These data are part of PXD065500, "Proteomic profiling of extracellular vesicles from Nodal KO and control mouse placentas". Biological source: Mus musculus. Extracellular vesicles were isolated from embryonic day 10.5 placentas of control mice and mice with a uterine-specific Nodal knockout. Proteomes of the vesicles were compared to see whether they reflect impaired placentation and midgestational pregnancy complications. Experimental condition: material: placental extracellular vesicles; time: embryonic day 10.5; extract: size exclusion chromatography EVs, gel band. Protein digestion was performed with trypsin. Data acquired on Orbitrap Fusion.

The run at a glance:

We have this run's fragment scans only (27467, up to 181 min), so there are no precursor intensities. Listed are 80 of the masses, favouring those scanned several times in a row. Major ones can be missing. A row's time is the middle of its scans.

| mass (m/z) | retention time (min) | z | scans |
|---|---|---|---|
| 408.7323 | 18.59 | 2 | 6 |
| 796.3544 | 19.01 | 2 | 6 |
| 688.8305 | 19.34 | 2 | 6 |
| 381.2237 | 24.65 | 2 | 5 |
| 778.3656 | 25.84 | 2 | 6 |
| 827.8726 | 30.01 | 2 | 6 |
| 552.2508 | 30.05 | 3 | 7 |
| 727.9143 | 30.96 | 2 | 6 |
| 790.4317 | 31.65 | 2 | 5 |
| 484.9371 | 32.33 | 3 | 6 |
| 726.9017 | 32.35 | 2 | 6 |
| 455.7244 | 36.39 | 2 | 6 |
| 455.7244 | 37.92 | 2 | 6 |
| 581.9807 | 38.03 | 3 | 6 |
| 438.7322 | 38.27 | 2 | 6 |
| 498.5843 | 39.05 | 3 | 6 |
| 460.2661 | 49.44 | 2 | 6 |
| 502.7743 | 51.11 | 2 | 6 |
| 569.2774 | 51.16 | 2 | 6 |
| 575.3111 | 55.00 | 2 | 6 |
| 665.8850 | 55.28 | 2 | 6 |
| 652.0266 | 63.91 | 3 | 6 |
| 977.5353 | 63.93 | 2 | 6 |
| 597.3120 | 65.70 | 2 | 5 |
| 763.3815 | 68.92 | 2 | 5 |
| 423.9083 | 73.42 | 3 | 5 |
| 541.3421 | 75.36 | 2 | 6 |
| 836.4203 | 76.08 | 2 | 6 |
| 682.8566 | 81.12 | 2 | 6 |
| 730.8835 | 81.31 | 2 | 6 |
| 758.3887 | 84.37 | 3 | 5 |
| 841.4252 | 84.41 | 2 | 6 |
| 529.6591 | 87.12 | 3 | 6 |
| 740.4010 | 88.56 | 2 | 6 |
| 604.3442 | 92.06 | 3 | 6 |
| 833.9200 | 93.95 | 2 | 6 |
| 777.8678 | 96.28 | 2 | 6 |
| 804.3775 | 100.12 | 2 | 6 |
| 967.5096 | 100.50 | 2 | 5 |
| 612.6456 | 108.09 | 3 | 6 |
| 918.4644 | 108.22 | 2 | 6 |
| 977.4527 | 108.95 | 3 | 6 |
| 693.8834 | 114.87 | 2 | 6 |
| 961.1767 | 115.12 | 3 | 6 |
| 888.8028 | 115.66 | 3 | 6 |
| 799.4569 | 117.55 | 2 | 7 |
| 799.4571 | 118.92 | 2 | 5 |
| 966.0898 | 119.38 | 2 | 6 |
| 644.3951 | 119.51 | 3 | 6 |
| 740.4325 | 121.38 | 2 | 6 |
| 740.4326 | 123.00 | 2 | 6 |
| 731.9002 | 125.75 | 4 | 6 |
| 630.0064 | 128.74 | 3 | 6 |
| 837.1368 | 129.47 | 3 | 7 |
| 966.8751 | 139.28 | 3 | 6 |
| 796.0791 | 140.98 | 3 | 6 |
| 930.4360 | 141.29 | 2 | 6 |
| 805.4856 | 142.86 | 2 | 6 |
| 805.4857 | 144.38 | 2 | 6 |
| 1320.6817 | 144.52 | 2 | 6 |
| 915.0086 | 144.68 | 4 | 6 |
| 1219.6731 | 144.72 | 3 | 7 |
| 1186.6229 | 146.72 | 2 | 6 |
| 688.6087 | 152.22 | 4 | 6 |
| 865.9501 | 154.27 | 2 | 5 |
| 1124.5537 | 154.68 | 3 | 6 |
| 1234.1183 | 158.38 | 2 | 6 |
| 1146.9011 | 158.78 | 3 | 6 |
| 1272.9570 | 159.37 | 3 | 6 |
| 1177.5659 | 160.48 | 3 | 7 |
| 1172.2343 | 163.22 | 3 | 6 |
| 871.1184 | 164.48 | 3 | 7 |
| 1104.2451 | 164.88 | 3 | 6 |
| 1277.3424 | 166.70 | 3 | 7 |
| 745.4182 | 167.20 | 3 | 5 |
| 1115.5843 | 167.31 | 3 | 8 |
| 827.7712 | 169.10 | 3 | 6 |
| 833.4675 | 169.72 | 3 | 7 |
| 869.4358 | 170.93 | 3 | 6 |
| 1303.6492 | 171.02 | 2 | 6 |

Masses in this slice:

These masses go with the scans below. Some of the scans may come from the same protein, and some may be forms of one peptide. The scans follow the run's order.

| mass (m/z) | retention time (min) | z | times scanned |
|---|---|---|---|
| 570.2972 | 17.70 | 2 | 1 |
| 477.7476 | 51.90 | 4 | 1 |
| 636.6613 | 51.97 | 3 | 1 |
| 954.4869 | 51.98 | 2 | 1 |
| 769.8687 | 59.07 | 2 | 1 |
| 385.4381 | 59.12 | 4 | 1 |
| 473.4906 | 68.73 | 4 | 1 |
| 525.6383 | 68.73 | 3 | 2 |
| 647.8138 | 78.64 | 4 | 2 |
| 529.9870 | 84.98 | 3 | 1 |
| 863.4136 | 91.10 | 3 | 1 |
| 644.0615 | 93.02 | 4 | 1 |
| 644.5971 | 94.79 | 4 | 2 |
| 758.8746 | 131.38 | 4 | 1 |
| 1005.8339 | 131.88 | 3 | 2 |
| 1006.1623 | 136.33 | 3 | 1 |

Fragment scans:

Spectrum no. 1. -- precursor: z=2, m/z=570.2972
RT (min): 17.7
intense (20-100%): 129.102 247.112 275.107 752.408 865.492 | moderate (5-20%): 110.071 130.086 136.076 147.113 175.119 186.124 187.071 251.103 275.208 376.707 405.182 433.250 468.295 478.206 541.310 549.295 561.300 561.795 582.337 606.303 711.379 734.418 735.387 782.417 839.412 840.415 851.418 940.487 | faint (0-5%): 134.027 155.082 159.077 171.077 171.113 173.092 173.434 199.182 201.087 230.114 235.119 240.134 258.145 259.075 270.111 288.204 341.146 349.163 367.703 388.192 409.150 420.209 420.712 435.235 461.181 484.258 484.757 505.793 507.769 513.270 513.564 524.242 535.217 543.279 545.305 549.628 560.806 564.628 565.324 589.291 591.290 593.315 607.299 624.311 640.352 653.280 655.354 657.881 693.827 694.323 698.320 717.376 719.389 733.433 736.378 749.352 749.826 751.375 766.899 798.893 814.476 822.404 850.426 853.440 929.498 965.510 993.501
Best match: C[+58.0055]IIPNHEKK
Probability correct: 90%
Source protein: Myosin-9 (Myh9, Q8VDD5)
Annotated peaks: 110.071 = imm. H, 129.102 = y1-H2O, 130.086 = y1-NH3, 134.027 = a1, 147.113 = y1, 240.134 = internal EK-H2O, 247.112 = a2, 258.145 = internal EK, 275.107 = b2, 275.208 = y2, 349.163 = internal PNH, 367.703 = y6-H2O++, 376.707 = y6++, 388.192 = b3, 433.250 = y7++, 478.206 = internal PNHE, 541.310 = y4, 606.303 = internal PNHEK, 607.299 = internal PNHEK isotope, 655.354 = y5, 735.387 = y6-NH3, 736.378 = y6-NH3 isotope, 752.408 = y6, 865.492 = y7

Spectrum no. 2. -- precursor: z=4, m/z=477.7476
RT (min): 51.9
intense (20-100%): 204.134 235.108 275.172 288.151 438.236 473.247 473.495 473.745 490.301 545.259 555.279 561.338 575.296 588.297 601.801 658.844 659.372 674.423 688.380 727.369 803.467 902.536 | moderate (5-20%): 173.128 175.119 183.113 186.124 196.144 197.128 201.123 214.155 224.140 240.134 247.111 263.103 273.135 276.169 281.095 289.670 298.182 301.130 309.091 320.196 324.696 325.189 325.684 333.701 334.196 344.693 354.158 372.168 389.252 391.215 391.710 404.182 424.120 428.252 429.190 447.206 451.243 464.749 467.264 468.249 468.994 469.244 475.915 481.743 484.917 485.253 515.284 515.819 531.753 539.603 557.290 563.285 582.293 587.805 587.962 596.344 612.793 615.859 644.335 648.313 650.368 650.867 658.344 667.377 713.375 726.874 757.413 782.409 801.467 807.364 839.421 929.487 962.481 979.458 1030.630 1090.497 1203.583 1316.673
Best match: QLKDKADFC[+58.0055]IIHYAGK
Probability correct: 90%
Source protein: Myosin-9 (Myh9, Q8VDD5) (or a close relative)
Annotated peaks: 186.124 = y2-H2O, 204.134 = y2, 214.155 = a2, 224.140 = b2-H2O, 235.108 = internal YA, 263.103 = internal DF, 273.135 = internal HY-CO, 275.172 = y3, 281.095 = internal FC[+58.0055]-CO, 288.151 = y5++, 298.182 = b5-H2O++, 301.130 = internal HY, 309.091 = internal FC[+58.0055], 333.701 = b6-H2O++, 334.196 = b6-NH3++, 344.693 = y6++, 372.168 = internal HYA, 391.215 = b7-H2O++, 391.710 = b7-NH3++, 424.120 = internal DFC[+58.0055], 429.190 = internal HYAG, 438.236 = y4, 464.749 = b8-H2O++, 467.264 = b4-H2O, 468.249 = b4-NH3, 469.244 = b4-NH3 isotope, 473.247 = parent-H2O++++, 473.495 = parent-NH3++++, 473.745 = parent-NH3++++ isotope, 481.743 = y8++, 485.253 = internal IHYA, 555.279 = y9++, 575.296 = y5, 587.962 = b15+++, 596.344 = b5-NH3, 601.801 = b10-H2O++, 612.793 = y10++, 648.313 = y11++, 658.344 = b11-H2O++, 658.844 = b11-H2O++ isotope, 667.377 = b6-NH3, 688.380 = y6, 726.874 = b12-H2O++, 727.369 = b12-NH3++, 782.409 = b7-NH3, 801.467 = y7, 929.487 = b8-NH3, 962.481 = y8, 1090.497 = b9-NH3, 1203.583 = b10-NH3, 1316.673 = b11-NH3

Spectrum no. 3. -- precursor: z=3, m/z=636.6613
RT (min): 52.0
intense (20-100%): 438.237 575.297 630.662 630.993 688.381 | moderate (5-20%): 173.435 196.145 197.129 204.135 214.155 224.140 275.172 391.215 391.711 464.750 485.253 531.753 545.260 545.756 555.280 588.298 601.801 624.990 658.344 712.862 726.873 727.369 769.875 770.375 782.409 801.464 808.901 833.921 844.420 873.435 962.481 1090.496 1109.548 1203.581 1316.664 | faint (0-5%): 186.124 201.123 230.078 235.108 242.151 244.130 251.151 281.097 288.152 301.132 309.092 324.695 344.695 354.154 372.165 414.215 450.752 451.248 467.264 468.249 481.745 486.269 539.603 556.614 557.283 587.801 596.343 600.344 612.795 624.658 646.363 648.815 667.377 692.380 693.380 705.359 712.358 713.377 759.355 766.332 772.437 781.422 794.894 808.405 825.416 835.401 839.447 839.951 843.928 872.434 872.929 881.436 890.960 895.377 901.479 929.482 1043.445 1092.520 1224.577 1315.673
Same neutral mass as scan 2, in a different charge state and at about the same time. Recurring here: that scan's y5++, y6, y6++, y7, y8, y8++, y9++ and y10++.
Best match: QLKDKADFC[+58.0055]IIHYAGK
Probability correct: 90%
Source protein: Myosin-9 (Myh9, Q8VDD5) (or a close relative)
Annotated peaks: 186.124 = y2-H2O, 204.135 = y2, 214.155 = a2, 224.140 = b2-H2O, 235.108 = internal YA, 242.151 = b2, 244.130 = internal KD, 251.151 = internal IH, 275.172 = y3, 281.097 = internal FC[+58.0055]-CO, 288.152 = y5++, 301.132 = internal HY, 309.092 = internal FC[+58.0055], 344.695 = y6++, 372.165 = internal HYA, 391.215 = b7-H2O++, 391.711 = b7-NH3++, 414.215 = internal IHY, 438.237 = y4, 464.750 = b8-H2O++, 467.264 = b4-H2O, 468.249 = b4-NH3, 481.745 = y8++, 485.253 = internal IHYA, 545.260 = b9-H2O++, 545.756 = b9-NH3++, 555.280 = y9++, 575.297 = y5, 596.343 = b5-NH3, 601.801 = b10-H2O++, 612.795 = y10++, 630.662 = parent-H2O+++, 630.993 = parent-NH3+++, 658.344 = b11-H2O++, 667.377 = b6-NH3, 688.381 = y6, 712.358 = y12++, 712.862 = y12++ isotope, 726.873 = b12-H2O++, 727.369 = b12-NH3++, 769.875 = y13++, 770.375 = y13++ isotope, 781.422 = b7-H2O, 782.409 = b7-NH3, 801.464 = y7, 808.405 = b13-H2O++, 808.901 = b13-NH3++, 833.921 = y14++, 843.928 = b14-H2O++, 844.420 = b14-NH3++, 872.434 = b15-H2O++, 872.929 = b15-NH3++, 873.435 = b15-NH3++ isotope, 881.436 = b15++, 929.482 = b8-NH3, 962.481 = y8, 1090.496 = b9-NH3, 1092.520 = y9-NH3, 1109.548 = y9, 1203.581 = b10-NH3, 1224.577 = y10, 1315.673 = b11-H2O, 1316.664 = b11-NH3

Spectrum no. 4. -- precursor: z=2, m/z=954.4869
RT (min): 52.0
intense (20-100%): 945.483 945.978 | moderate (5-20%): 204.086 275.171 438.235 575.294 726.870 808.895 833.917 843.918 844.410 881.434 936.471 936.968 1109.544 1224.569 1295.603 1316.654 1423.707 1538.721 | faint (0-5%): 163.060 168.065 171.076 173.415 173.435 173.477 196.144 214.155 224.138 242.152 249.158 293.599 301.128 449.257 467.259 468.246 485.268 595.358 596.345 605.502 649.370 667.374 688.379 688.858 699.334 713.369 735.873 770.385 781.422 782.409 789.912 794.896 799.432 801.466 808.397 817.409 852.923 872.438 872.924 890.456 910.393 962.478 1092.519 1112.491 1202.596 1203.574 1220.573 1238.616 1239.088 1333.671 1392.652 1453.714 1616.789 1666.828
Same neutral mass as scan 2, in a different charge state and at about the same time. The peaks in common include that scan's y3, y4, y5, y6, y7 and y8.
Best match: QLKDKADFC[+58.0055]IIHYAGK
Probability correct: 90%
Source protein: Myosin-9 (Myh9, Q8VDD5) (or a close relative)
Annotated peaks: 214.155 = a2, 224.138 = b2-H2O, 242.152 = b2, 275.171 = y3, 301.128 = internal HY, 438.235 = y4, 467.259 = b4-H2O, 468.246 = b4-NH3, 485.268 = b4, 575.294 = y5, 595.358 = b5-H2O, 596.345 = b5-NH3, 667.374 = b6-NH3, 688.379 = y6, 726.870 = b12-H2O++, 735.873 = b12++, 781.422 = b7-H2O, 782.409 = b7-NH3, 799.432 = b7, 801.466 = y7, 808.397 = b13-H2O++, 808.895 = b13-NH3++, 817.409 = b13++, 833.917 = y14++, 843.918 = b14-H2O++, 844.410 = b14-NH3++, 852.923 = b14++, 872.438 = b15-H2O++, 872.924 = b15-NH3++, 881.434 = b15++, 890.456 = y15++, 945.483 = parent-H2O++, 945.978 = parent-NH3++, 962.478 = y8, 1092.519 = y9-NH3, 1109.544 = y9, 1202.596 = b10-H2O, 1203.574 = b10-NH3, 1224.569 = y10, 1295.603 = y11, 1316.654 = b11-NH3, 1333.671 = b11, 1423.707 = y12, 1453.714 = b12-NH3, 1538.721 = y13, 1616.789 = b13-NH3, 1666.828 = y14

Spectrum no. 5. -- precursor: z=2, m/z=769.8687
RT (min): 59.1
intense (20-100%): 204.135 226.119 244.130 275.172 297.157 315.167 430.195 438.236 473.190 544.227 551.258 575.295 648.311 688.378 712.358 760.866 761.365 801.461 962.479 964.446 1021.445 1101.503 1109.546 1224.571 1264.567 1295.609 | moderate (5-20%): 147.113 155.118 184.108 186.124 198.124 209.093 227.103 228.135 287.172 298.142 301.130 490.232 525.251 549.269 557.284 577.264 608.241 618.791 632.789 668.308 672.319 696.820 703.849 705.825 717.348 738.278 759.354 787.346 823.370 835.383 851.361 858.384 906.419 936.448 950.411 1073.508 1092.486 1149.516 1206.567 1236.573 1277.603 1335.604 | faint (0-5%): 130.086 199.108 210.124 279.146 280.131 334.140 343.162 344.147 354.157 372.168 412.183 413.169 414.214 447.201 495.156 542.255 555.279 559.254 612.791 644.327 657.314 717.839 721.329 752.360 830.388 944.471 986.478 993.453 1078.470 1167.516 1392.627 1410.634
Compared with scan 4, this peptide measures about 369.24 Da lighter. Recurring here: scan 4's y4, y5, y6, y7, y8, y9, y10 and y11. Shifted by that mass, divided by the ion's charge: scan 4's b7 to 430.195 (b4 here), b11 to 964.446 (b8 here), b12++ to 551.258 (b9++ here), b13++ to 632.789 (b10++ here), b14++ to 668.308 (b11++ here).
Best match: DKADFC[+58.0055]IIHYAGK
Probability correct: 90%
Source protein: Myosin-9 (Myh9, Q8VDD5) (or a close relative)
Annotated peaks: 130.086 = y1-NH3, 147.113 = y1, 186.124 = y2-H2O, 204.135 = y2, 226.119 = b2-H2O, 227.103 = b2-NH3, 244.130 = b2, 275.172 = y3, 287.172 = a3, 297.157 = b3-H2O, 298.142 = b3-NH3, 301.130 = internal HY, 315.167 = b3, 334.140 = internal ADF, 372.168 = internal HYA, 412.183 = b4-H2O, 413.169 = b4-NH3, 414.214 = internal IHY, 430.195 = b4, 438.236 = y4, 495.156 = internal ADFC[+58.0055], 525.251 = internal C[+58.0055]IIH, 542.255 = b9-H2O++, 549.269 = a5, 551.258 = b9++, 555.279 = y9++, 559.254 = b5-H2O, 575.295 = y5, 577.264 = b5, 612.791 = y10++, 632.789 = b10++, 648.311 = y11++, 668.308 = b11++, 688.378 = y6, 696.820 = b12++, 703.849 = y12-NH3++, 712.358 = y12++, 738.278 = b6, 760.866 = parent-H2O++, 761.365 = parent-NH3++, 801.461 = y7, 823.370 = a7, 851.361 = b7, 936.448 = a8, 962.479 = y8, 964.446 = b8, 1073.508 = a9, 1101.503 = b9, 1109.546 = y9, 1206.567 = y10-H2O, 1224.571 = y10, 1236.573 = a10, 1264.567 = b10, 1277.603 = y11-H2O, 1295.609 = y11, 1335.604 = b11, 1392.627 = b12

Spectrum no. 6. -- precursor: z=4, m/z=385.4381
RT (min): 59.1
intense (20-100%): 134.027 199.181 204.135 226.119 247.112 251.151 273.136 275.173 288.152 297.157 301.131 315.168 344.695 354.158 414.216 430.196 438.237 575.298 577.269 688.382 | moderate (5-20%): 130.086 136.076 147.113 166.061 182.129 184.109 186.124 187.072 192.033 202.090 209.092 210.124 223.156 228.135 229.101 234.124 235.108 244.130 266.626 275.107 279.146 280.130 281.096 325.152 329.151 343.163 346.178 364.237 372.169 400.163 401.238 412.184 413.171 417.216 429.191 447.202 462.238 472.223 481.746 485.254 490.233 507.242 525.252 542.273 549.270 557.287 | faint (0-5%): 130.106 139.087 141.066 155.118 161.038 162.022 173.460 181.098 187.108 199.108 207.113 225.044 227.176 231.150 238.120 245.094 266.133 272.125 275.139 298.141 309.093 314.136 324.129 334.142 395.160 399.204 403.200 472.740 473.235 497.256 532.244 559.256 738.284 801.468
Same neutral mass as scan 5, at another charge and at about the same time. The peaks in common include that scan's b6, y1, y2, y3, y4, y5, y6 and y7.
Best match: DKADFC[+58.0055]IIHYAGK
Probability correct: 90%
Source protein: Myosin-9 (Myh9, Q8VDD5) (or a close relative)
Annotated peaks: 130.086 = y1-NH3, 136.076 = imm. Y, 147.113 = y1, 186.124 = y2-H2O, 187.072 = internal AD, 187.108 = y2-NH3, 199.181 = internal II-CO, 204.135 = y2, 207.113 = internal YA-CO, 223.156 = internal IH-CO, 226.119 = b2-H2O, 227.176 = internal II, 235.108 = internal YA, 244.130 = b2, 247.112 = internal C[+58.0055]I-CO, 251.151 = internal IH, 273.136 = internal HY-CO, 275.107 = internal C[+58.0055]I, 275.173 = y3, 280.130 = b5-H2O++, 281.096 = internal FC[+58.0055]-CO, 288.152 = y5++, 297.157 = b3-H2O, 298.141 = b3-NH3, 301.131 = internal HY, 309.093 = internal FC[+58.0055], 315.168 = b3, 334.142 = internal ADF, 344.695 = y6++, 364.237 = internal IIH, 372.169 = internal HYA, 401.238 = y7++, 412.184 = b4-H2O, 413.171 = b4-NH3, 414.216 = internal IHY, 429.191 = internal HYAG, 430.196 = b4, 438.237 = y4, 462.238 = internal KADF, 473.235 = y8-NH3++, 481.746 = y8++, 485.254 = internal IHYA, 525.252 = internal C[+58.0055]IIH, 549.270 = a5, 559.256 = b5-H2O, 575.298 = y5, 577.269 = b5, 688.382 = y6, 738.284 = b6, 801.468 = y7

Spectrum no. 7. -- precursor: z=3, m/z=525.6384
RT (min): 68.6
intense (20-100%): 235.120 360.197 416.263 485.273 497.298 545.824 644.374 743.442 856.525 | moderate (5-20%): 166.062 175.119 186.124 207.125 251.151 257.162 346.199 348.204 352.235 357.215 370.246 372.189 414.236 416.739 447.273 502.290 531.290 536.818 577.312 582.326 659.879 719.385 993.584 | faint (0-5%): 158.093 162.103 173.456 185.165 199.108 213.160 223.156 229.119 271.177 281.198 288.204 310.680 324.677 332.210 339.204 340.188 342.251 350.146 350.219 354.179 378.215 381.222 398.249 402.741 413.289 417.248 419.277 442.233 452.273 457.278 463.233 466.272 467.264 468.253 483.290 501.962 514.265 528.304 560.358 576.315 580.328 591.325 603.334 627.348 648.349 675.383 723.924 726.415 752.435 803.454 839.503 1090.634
Best match: AGKLDPHLVLDQLR
Probability correct: 99%
Source protein: Myosin-9 (Myh9, Q8VDD5) (or a close relative)
Annotated peaks: 158.093 = y1-NH3, 175.119 = y1, 185.165 = internal LV-CO, 186.124 = internal GK, 207.125 = internal PH-CO, 213.160 = internal LV, 223.156 = internal HL-CO, 229.119 = internal LD, 235.120 = internal PH, 251.151 = internal HL, 257.162 = b3, 271.177 = y2-NH3, 288.204 = y2, 342.251 = a4, 348.204 = internal PHL, 350.146 = internal DPH, 350.219 = internal HLV, 352.235 = b4-H2O, 357.215 = internal KLD, 360.197 = b7++, 370.246 = b4, 398.249 = y3-H2O, 414.236 = internal GKLD, 416.263 = y3, 416.739 = b8++, 417.248 = b8++ isotope, 447.273 = internal PHLV, 457.278 = a5, 463.233 = internal LDPH, 466.272 = b9++, 467.264 = b5-H2O, 485.273 = b5, 497.298 = y8++, 501.962 = y13+++, 514.265 = y4-NH3, 531.290 = y4, 536.818 = y9-H2O++, 545.824 = y9++, 560.358 = internal PHLVL, 580.328 = b11++, 582.326 = b6, 603.334 = y10++, 627.348 = y5-NH3, 644.374 = y5, 659.879 = y11++, 675.383 = internal PHLVLD, 719.385 = b7, 723.924 = y12++, 726.415 = y6-NH3, 743.442 = y6, 752.435 = y13++, 839.503 = y7-NH3, 856.525 = y7, 993.584 = y8, 1090.634 = y9

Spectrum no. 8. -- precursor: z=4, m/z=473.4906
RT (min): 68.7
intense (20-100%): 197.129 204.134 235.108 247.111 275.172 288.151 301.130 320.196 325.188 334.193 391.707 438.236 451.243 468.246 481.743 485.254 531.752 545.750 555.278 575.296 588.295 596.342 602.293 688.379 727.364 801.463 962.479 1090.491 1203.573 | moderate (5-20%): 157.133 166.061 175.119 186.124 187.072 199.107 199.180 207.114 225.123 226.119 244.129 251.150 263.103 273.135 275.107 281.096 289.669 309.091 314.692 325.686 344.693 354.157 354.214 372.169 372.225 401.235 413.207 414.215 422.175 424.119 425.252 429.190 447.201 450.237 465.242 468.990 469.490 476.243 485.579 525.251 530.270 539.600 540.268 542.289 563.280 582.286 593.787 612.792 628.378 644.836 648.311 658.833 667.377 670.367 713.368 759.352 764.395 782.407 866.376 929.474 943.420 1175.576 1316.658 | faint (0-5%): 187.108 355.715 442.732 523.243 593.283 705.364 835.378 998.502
Compared with scan 4, this peptide measures about 17.03 Da lighter. The peaks in common include scan 4's y3, y4, y5, y6, y7 and y8. Moved by the same mass, divided by the ion's charge: that scan's b2 to 225.123, b4 to 468.246, b7 to 782.407, b11 to 1316.658, b12++ to 727.364.
Best match: [-17.0265]-QLKDKADFC[+58.0055]IIHYAGK
Probability correct: 90%
Source protein: Myosin-9 (Myh9, Q8VDD5) (or a close relative)
Annotated peaks: 186.124 = y2-H2O, 187.072 = internal AD, 187.108 = y2-NH3, 197.129 = a2, 204.134 = y2, 207.114 = b2-H2O, 225.123 = b2, 235.108 = internal YA, 244.129 = internal KD, 247.111 = internal C[+58.0055]I-CO, 251.150 = internal IH, 263.103 = internal DF, 273.135 = internal HY-CO, 275.107 = internal C[+58.0055]I, 275.172 = y3, 281.096 = internal FC[+58.0055]-CO, 288.151 = y5++, 289.669 = b5-H2O++, 301.130 = internal HY, 309.091 = internal FC[+58.0055], 325.188 = b6-H2O++, 325.686 = b6-H2O++ isotope, 334.193 = b6++, 344.693 = y6++, 372.169 = internal HYA, 372.225 = internal KDK, 391.707 = b7++, 401.235 = y7++, 414.215 = internal IHY, 422.175 = internal FC[+58.0055]I, 424.119 = internal DFC[+58.0055], 429.190 = internal HYAG, 438.236 = y4, 450.237 = b4-H2O, 465.242 = b8++, 468.246 = b4, 468.990 = parent-H2O++++, 481.743 = y8++, 485.254 = internal IHYA, 525.251 = internal C[+58.0055]IIH, 539.600 = b13+++, 545.750 = b9++, 555.278 = y9++, 563.280 = b14+++, 575.296 = y5, 582.286 = b15+++, 593.283 = b10-H2O++, 596.342 = b5, 602.293 = b10++, 612.792 = y10++, 648.311 = y11++, 658.833 = b11++, 667.377 = b6, 688.379 = y6, 727.364 = b12++, 764.395 = b7-H2O, 782.407 = b7, 801.463 = y7, 929.474 = b8, 962.479 = y8, 1090.491 = b9, 1175.576 = a10, 1203.573 = b10, 1316.658 = b11

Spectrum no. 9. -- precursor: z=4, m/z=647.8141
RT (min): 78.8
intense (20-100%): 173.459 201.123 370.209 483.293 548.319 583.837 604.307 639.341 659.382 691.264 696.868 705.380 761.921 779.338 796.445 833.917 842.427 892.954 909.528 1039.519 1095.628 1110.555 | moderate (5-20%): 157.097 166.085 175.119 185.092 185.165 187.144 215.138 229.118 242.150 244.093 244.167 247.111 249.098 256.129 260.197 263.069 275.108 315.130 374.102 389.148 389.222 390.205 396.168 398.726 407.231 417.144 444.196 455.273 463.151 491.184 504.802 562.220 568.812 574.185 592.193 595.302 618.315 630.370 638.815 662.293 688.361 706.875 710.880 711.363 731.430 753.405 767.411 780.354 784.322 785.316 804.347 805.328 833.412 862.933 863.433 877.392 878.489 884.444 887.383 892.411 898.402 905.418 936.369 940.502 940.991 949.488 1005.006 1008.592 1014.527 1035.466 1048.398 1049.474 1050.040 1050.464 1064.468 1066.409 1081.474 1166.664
Best match: VEDM[+15.9949]AELTC[+58.0055]LNEASVLHNLKER
Probability correct: 90%
Source protein: Myosin-9 (Myh9, Q8VDD5)
Annotated peaks: 175.119 = y1, 187.144 = internal LT-CO, 201.123 = a2, 215.138 = internal LT, 229.118 = b2, 244.093 = internal NE, 247.111 = internal C[+58.0055]L-CO, 263.069 = internal DM[+15.9949], 275.108 = internal C[+58.0055]L, 315.130 = internal NEA, 389.148 = internal C[+58.0055]LN, 398.726 = y6++, 455.273 = y7++, 463.151 = internal EDM[+15.9949]A, 491.184 = b4, 504.802 = y8++, 548.319 = y9++, 562.220 = b5, 583.837 = y10++, 659.382 = y5, 691.264 = b6, 696.868 = y12-NH3++, 705.380 = y12++, 753.405 = y13-NH3++, 761.921 = y13++, 796.445 = y6, 804.347 = b7, 833.917 = y14-NH3++, 842.427 = y14++, 884.444 = y15-NH3++, 887.383 = b8-H2O, 892.954 = y15++, 909.528 = y7, 940.991 = y16-NH3++, 949.488 = y16++, 1005.006 = y17-H2O++, 1008.592 = y8, 1048.398 = b9-H2O, 1066.409 = b9, 1095.628 = y9, 1166.664 = y10

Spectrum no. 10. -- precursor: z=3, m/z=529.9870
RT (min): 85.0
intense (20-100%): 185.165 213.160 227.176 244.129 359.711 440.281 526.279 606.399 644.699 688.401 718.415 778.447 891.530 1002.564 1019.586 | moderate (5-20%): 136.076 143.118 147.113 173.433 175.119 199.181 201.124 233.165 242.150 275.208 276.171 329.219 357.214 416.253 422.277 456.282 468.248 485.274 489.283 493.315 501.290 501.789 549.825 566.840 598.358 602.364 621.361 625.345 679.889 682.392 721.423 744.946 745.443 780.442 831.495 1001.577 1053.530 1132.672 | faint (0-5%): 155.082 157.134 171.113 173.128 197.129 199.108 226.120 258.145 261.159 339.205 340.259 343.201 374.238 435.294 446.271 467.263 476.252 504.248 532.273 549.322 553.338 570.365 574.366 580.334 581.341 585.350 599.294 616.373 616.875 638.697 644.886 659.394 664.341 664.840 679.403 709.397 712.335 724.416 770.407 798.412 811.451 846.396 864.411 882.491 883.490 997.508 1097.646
Best match: VISGVLQLGN[+0.9840]IAFKK
Probability correct: 99%
Source protein: Myosin-9 (Myh9, Q8VDD5)
Annotated peaks: 143.118 = internal LG-CO, 147.113 = y1, 171.113 = internal LG, 173.128 = internal IS-CO, 185.165 = a2, 201.124 = internal IS, 213.160 = b2, 226.120 = internal SGV-H2O, 242.150 = internal LQ, 244.129 = internal SGV, 258.145 = internal ISG, 275.208 = y2, 276.171 = internal FK, 329.219 = a4, 339.205 = b4-H2O, 357.214 = b4, 422.277 = y3, 446.271 = y8++, 456.282 = b5, 493.315 = y4, 501.789 = y9-NH3++, 566.840 = y10++, 606.399 = y5, 616.373 = y11++, 616.875 = y11++ isotope, 644.886 = y12++, 679.889 = y13-NH3++, 688.401 = y13++, 721.423 = y6, 744.946 = y14++, 745.443 = y14++ isotope, 778.447 = y7, 891.530 = y8, 1002.564 = y9-NH3, 1019.586 = y9, 1132.672 = y10

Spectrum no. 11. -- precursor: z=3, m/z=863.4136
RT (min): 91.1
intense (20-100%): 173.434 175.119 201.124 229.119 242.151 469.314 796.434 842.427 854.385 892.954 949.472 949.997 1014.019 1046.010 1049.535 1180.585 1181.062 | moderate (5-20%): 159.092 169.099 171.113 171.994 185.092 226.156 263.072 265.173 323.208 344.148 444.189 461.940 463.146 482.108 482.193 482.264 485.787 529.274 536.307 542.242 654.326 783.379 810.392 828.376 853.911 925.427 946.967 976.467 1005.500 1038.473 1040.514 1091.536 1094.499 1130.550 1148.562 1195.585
The same neutral mass as scan 9, in a different charge state, but 12 min later. Shared peaks include scan 9's b2, y1, y6, y14++ and y15++.
Best match: VEDM[+15.9949]AELTC[+58.0055]LNEASVLHNLKER
Probability correct: 90%
Source protein: Myosin-9 (Myh9, Q8VDD5)
Annotated peaks: 175.119 = y1, 201.124 = a2, 229.119 = b2, 344.148 = b3, 463.146 = internal EDM[+15.9949]A, 796.434 = y6, 842.427 = y14++, 892.954 = y15++, 1005.500 = y17-NH3++, 1014.019 = y17++, 1040.514 = y18-H2O++, 1049.535 = y18++, 1148.562 = y20-CH4SO++, 1180.585 = y20++

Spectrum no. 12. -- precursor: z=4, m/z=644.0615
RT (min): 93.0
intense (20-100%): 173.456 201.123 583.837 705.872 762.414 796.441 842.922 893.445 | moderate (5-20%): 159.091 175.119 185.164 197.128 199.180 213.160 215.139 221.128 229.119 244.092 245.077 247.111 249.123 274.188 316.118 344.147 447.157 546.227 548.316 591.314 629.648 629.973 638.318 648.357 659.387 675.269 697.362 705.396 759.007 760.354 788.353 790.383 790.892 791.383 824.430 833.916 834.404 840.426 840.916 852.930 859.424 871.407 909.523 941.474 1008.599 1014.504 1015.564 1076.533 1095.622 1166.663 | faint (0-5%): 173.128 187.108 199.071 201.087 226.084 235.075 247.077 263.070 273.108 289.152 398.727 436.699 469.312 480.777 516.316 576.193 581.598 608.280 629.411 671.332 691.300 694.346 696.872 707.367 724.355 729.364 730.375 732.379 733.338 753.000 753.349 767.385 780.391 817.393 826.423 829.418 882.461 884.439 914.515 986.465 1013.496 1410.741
Compared with scan 11, this peptide measures about 15.00 Da lighter. Shared peaks include scan 11's b2, b3, y1 and y6.
Best match: VEDMAELTC[+58.0055]LN[+0.9840]EASVLHNLKER
Probability correct: 90%
Source protein: Myosin-9 (Myh9, Q8VDD5)
Annotated peaks: 175.119 = y1, 185.164 = internal VL-CO, 187.108 = internal SV, 197.128 = internal LT-H2O, 201.087 = internal AE, 201.123 = a2, 213.160 = internal VL, 215.139 = internal LT, 229.119 = b2, 235.075 = internal TC[+58.0055]-CO, 245.077 = internal ED, 247.077 = internal DM, 263.070 = internal TC[+58.0055], 316.118 = internal N[+0.9840]EA, 344.147 = b3, 398.727 = y6++, 447.157 = internal EDMA, 546.227 = b5, 548.316 = y9++, 583.837 = y10++, 648.357 = y11++, 659.387 = y5, 675.269 = b6, 696.872 = y12-H2O++, 697.362 = y12-NH3++, 705.872 = y12++, 760.354 = a7, 762.414 = y13++, 788.353 = b7, 796.441 = y6, 833.916 = y14-H2O++, 834.404 = y14-NH3++, 842.922 = y14++, 884.439 = y15-H2O++, 893.445 = y15++, 909.523 = y7, 941.474 = y16-NH3++, 1008.599 = y8, 1014.504 = y17++, 1095.622 = y9, 1166.663 = y10, 1410.741 = y12

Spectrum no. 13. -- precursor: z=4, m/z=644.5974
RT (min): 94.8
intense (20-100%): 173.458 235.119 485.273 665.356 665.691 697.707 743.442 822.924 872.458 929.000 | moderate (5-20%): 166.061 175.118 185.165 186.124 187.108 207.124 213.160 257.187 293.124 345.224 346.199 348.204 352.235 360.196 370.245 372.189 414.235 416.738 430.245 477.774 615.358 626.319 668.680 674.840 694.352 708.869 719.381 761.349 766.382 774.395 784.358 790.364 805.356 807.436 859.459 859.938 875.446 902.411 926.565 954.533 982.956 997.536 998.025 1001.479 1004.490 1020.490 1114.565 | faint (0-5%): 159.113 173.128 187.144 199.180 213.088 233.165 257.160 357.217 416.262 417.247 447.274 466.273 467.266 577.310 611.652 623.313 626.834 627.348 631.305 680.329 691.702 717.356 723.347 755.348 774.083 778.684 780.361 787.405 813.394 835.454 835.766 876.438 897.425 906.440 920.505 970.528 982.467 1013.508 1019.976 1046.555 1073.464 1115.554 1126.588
Compared with scan 7, this peptide measures about 1000.47 Da heavier. The peaks in common include that scan's b3, b4, b5, b7, b7++, b8++, b9++ and y1. Moved by the same mass, divided by the ion's charge: that scan's y8++ to 997.536 (y17++ here), y13+++ to 835.454 (y22+++ here).
Best match: AGKLDPHLVLDQLRC[+58.0055]N[+0.9840]GVLEGIR
Probability correct: 85%
Source protein: Myosin-9 (Myh9, Q8VDD5) (or a close relative)
Annotated peaks: 175.118 = y1, 185.165 = internal LV-CO, 186.124 = internal GK, 207.124 = internal PH-CO, 213.088 = internal DP, 213.160 = internal LV, 235.119 = internal PH, 257.160 = b3, 345.224 = y3, 348.204 = internal PHL, 352.235 = b4-H2O, 357.217 = internal KLD, 360.196 = b7++, 370.245 = b4, 414.235 = internal GKLD, 416.738 = b8++, 447.274 = internal PHLV, 466.273 = b9++, 467.266 = b5-H2O, 485.273 = b5, 611.652 = b16+++, 626.834 = y22++++, 665.356 = y17+++, 665.691 = y17+++ isotope, 697.707 = y18+++, 708.869 = y12++, 719.381 = b7, 743.442 = y7, 766.382 = y13++, 822.924 = y14++, 835.454 = y22+++, 859.459 = b15++, 872.458 = y15++, 929.000 = y16++, 997.536 = y17++, 998.025 = y17++ isotope, 1001.479 = y9-H2O

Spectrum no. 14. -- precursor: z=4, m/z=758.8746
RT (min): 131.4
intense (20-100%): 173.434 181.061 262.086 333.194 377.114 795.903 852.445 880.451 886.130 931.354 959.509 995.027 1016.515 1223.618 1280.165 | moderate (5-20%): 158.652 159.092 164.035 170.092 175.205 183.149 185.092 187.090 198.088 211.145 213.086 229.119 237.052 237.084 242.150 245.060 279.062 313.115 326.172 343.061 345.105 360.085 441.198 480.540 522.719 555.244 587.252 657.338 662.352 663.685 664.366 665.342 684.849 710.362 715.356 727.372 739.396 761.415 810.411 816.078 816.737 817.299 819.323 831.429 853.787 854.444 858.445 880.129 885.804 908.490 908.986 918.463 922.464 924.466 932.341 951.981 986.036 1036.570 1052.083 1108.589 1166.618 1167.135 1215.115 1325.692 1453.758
Best match: NM[+15.9949]DPLN[+0.9840]DNIATLLHQSSDKFVSELWK
Probability correct: 75%
Lower-ranked matches: NM[+15.9949]DPLNDN[+0.9840]IATLLHQSSDKFVSELWK (10%)
Too few site-determining ions to place the modification firmly.
Source protein: Myosin-9 (Myh9, Q8VDD5)
Annotated peaks for the leading candidate: 159.092 = imm. W, 183.149 = internal PL-CO, 185.092 = internal DP-CO, 198.088 = b2-CH4SO, 211.145 = internal PL, 213.086 = internal DP, 229.119 = internal LN[+0.9840], 245.060 = b2-NH3, 262.086 = b2, 313.115 = b3-CH4SO, 326.172 = internal DPL, 333.194 = y2, 345.105 = internal N[+0.9840]DN, 360.085 = b3-NH3, 377.114 = b3, 441.198 = internal DPLN[+0.9840], 555.244 = internal PLN[+0.9840]DN, 587.252 = b5, 662.352 = y5, 663.685 = y17+++, 727.372 = y12++, 739.396 = y19+++, 761.415 = y6, 795.903 = y13++, 816.078 = y21+++, 817.299 = b7, 852.445 = y14++, 853.787 = y22+++, 886.130 = y23+++, 908.490 = y7, 908.986 = y15++, 924.466 = y24+++, 931.354 = b8, 959.509 = y16++, 986.036 = y17-H2O++, 995.027 = y17++, 1036.570 = y8, 1108.589 = y19++, 1215.115 = y21-NH3++, 1223.618 = y21++, 1280.165 = y22++, 1325.692 = y11, 1453.758 = y12

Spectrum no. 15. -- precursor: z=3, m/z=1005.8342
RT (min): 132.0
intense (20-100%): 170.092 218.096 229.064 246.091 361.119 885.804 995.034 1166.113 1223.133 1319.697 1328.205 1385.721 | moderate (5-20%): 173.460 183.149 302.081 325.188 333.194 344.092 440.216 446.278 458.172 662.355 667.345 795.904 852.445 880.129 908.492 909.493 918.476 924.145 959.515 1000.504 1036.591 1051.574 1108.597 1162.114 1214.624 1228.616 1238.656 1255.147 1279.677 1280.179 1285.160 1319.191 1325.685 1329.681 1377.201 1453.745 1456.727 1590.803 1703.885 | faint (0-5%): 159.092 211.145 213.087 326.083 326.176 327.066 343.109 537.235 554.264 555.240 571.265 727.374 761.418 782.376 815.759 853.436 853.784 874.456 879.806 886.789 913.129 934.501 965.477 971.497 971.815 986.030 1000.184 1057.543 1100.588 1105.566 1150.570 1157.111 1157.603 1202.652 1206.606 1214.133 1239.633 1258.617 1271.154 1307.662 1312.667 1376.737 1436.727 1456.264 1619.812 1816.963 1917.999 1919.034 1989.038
Best match: NMDPLNDNIATLLHQSSDKFVSELWK
Probability correct: 99%
Source protein: Myosin-9 (Myh9, Q8VDD5)
Annotated peaks: 159.092 = imm. W, 183.149 = internal PL-CO, 211.145 = internal PL, 213.087 = internal DP, 218.096 = a2, 229.064 = b2-NH3, 246.091 = b2, 325.188 = internal PLN, 326.176 = internal DPL, 333.194 = y2, 343.109 = b3-H2O, 344.092 = b3-NH3, 361.119 = b3, 440.216 = internal DPLN, 446.278 = y3, 458.172 = b4, 554.264 = internal PLNDN, 571.265 = b5, 662.355 = y5, 667.345 = internal PLNDNI, 727.374 = y12++, 761.418 = y6, 795.904 = y13++, 852.445 = y14++, 885.804 = y23+++, 908.492 = y7, 909.493 = y7 isotope, 924.145 = y24+++, 959.515 = y16++, 986.030 = y17-H2O++, 995.034 = y17++, 1036.591 = y8, 1051.574 = y18++, 1108.597 = y19++, 1157.111 = y20-H2O++, 1157.603 = y20-NH3++, 1166.113 = y20++, 1214.133 = y21-H2O++, 1214.624 = y21-NH3++, 1223.133 = y21++, 1238.656 = y10, 1271.154 = y22-NH3++, 1279.677 = y22++, 1280.179 = y22++ isotope, 1307.662 = y11-H2O, 1319.191 = y23-H2O++, 1319.697 = y23-NH3++, 1325.685 = y11, 1328.205 = y23++, 1377.201 = y24-NH3++, 1385.721 = y24++, 1436.727 = y12-NH3, 1453.745 = y12, 1590.803 = y13, 1703.885 = y14, 1816.963 = y15, 1917.999 = y16, 1919.034 = y16 isotope, 1989.038 = y17

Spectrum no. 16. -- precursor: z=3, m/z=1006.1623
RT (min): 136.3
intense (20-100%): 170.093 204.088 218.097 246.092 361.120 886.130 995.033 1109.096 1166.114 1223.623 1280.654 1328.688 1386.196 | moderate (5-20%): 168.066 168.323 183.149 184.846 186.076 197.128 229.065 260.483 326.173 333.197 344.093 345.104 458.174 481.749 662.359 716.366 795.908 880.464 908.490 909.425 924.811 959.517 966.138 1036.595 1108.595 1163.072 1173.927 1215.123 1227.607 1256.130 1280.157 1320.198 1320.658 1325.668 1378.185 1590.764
Relative to scan 15, this peptide measures about 0.98 Da heavier. Shared peaks include that scan's y7, y8, y11, y13++, y16++, y17++, y19++ and y20++. Shifted by that mass, divided by the ion's charge: that scan's y21++ to 1223.623, y22++ to 1280.157, y23++ to 1328.688, y23+++ to 886.130, y24++ to 1386.196.
Best match: NMDPLN[+0.9840]DNIATLLHQSSDKFVSELWK
Probability correct: 90%
Lower-ranked matches: NMDPLNDN[+0.9840]IATLLHQSSDKFVSELWK (10%)
Too few site-determining ions to place the modification firmly.
Source protein: Myosin-9 (Myh9, Q8VDD5)
Annotated peaks for the leading candidate: 218.097 = a2, 229.065 = b2-NH3, 246.092 = b2, 326.173 = internal DPL, 333.197 = y2, 344.093 = b3-NH3, 345.104 = internal N[+0.9840]DN, 361.120 = b3, 458.174 = b4, 662.359 = y5, 795.908 = y13++, 886.130 = y23+++, 908.490 = y7, 959.517 = y16++, 995.033 = y17++, 1036.595 = y8, 1108.595 = y19++, 1109.096 = y19++ isotope, 1166.114 = y20++, 1215.123 = y21-NH3++, 1223.623 = y21++, 1280.157 = y22++, 1280.654 = y22++ isotope, 1320.198 = y23-NH3++, 1325.668 = y11, 1328.688 = y23++, 1386.196 = y24++, 1590.764 = y13

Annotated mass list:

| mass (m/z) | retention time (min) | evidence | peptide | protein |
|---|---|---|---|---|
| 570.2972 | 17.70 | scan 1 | C[+58.0055]IIPNHEKK | Myh9 |
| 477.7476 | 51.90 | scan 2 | QLKDKADFC[+58.0055]IIHYAGK | Myh9 (or a close relative) |
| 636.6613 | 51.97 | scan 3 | QLKDKADFC[+58.0055]IIHYAGK | Myh9 (or a close relative) |
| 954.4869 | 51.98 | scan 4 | QLKDKADFC[+58.0055]IIHYAGK | Myh9 (or a close relative) |
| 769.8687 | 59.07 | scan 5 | DKADFC[+58.0055]IIHYAGK | Myh9 (or a close relative) |
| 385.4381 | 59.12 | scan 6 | DKADFC[+58.0055]IIHYAGK | Myh9 (or a close relative) |
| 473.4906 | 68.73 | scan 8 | [-17.0265]-QLKDKADFC[+58.0055]IIHYAGK | Myh9 (or a close relative) |
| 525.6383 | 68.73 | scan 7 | AGKLDPHLVLDQLR | Myh9 (or a close relative) |
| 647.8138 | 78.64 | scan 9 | VEDM[+15.9949]AELTC[+58.0055]LNEASVLHNLKER | Myh9 |
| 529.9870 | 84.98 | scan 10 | VISGVLQLGN[+0.9840]IAFKK | Myh9 |
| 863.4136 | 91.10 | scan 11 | VEDM[+15.9949]AELTC[+58.0055]LNEASVLHNLKER | Myh9 |
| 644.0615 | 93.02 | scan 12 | VEDMAELTC[+58.0055]LN[+0.9840]EASVLHNLKER | Myh9 |
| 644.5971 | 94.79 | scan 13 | AGKLDPHLVLDQLRC[+58.0055]N[+0.9840]GVLEGIR | Myh9 (or a close relative) |
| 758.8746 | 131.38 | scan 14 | NM[+15.9949]DPLN[+0.9840]DNIATLLHQSSDKFVSELWK (site uncertain) | Myh9 |
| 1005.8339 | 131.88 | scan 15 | NMDPLNDNIATLLHQSSDKFVSELWK | Myh9 |
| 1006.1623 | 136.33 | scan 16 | NMDPLN[+0.9840]DNIATLLHQSSDKFVSELWK (site uncertain) | Myh9 |

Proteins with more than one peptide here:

- Scans 1, 2, 3, 4, 5, 6, 7, 8, 9, 10, 11, 12, 13, 14, 15 and 16: 8 peptides of Myosin-9 (Myh9, Q8VDD5). These scans cover residues 83-104, 342-356, 561-576, 588-613 and 671-702 of its 1960 residues. 4 of the peptides could also come from a close relative.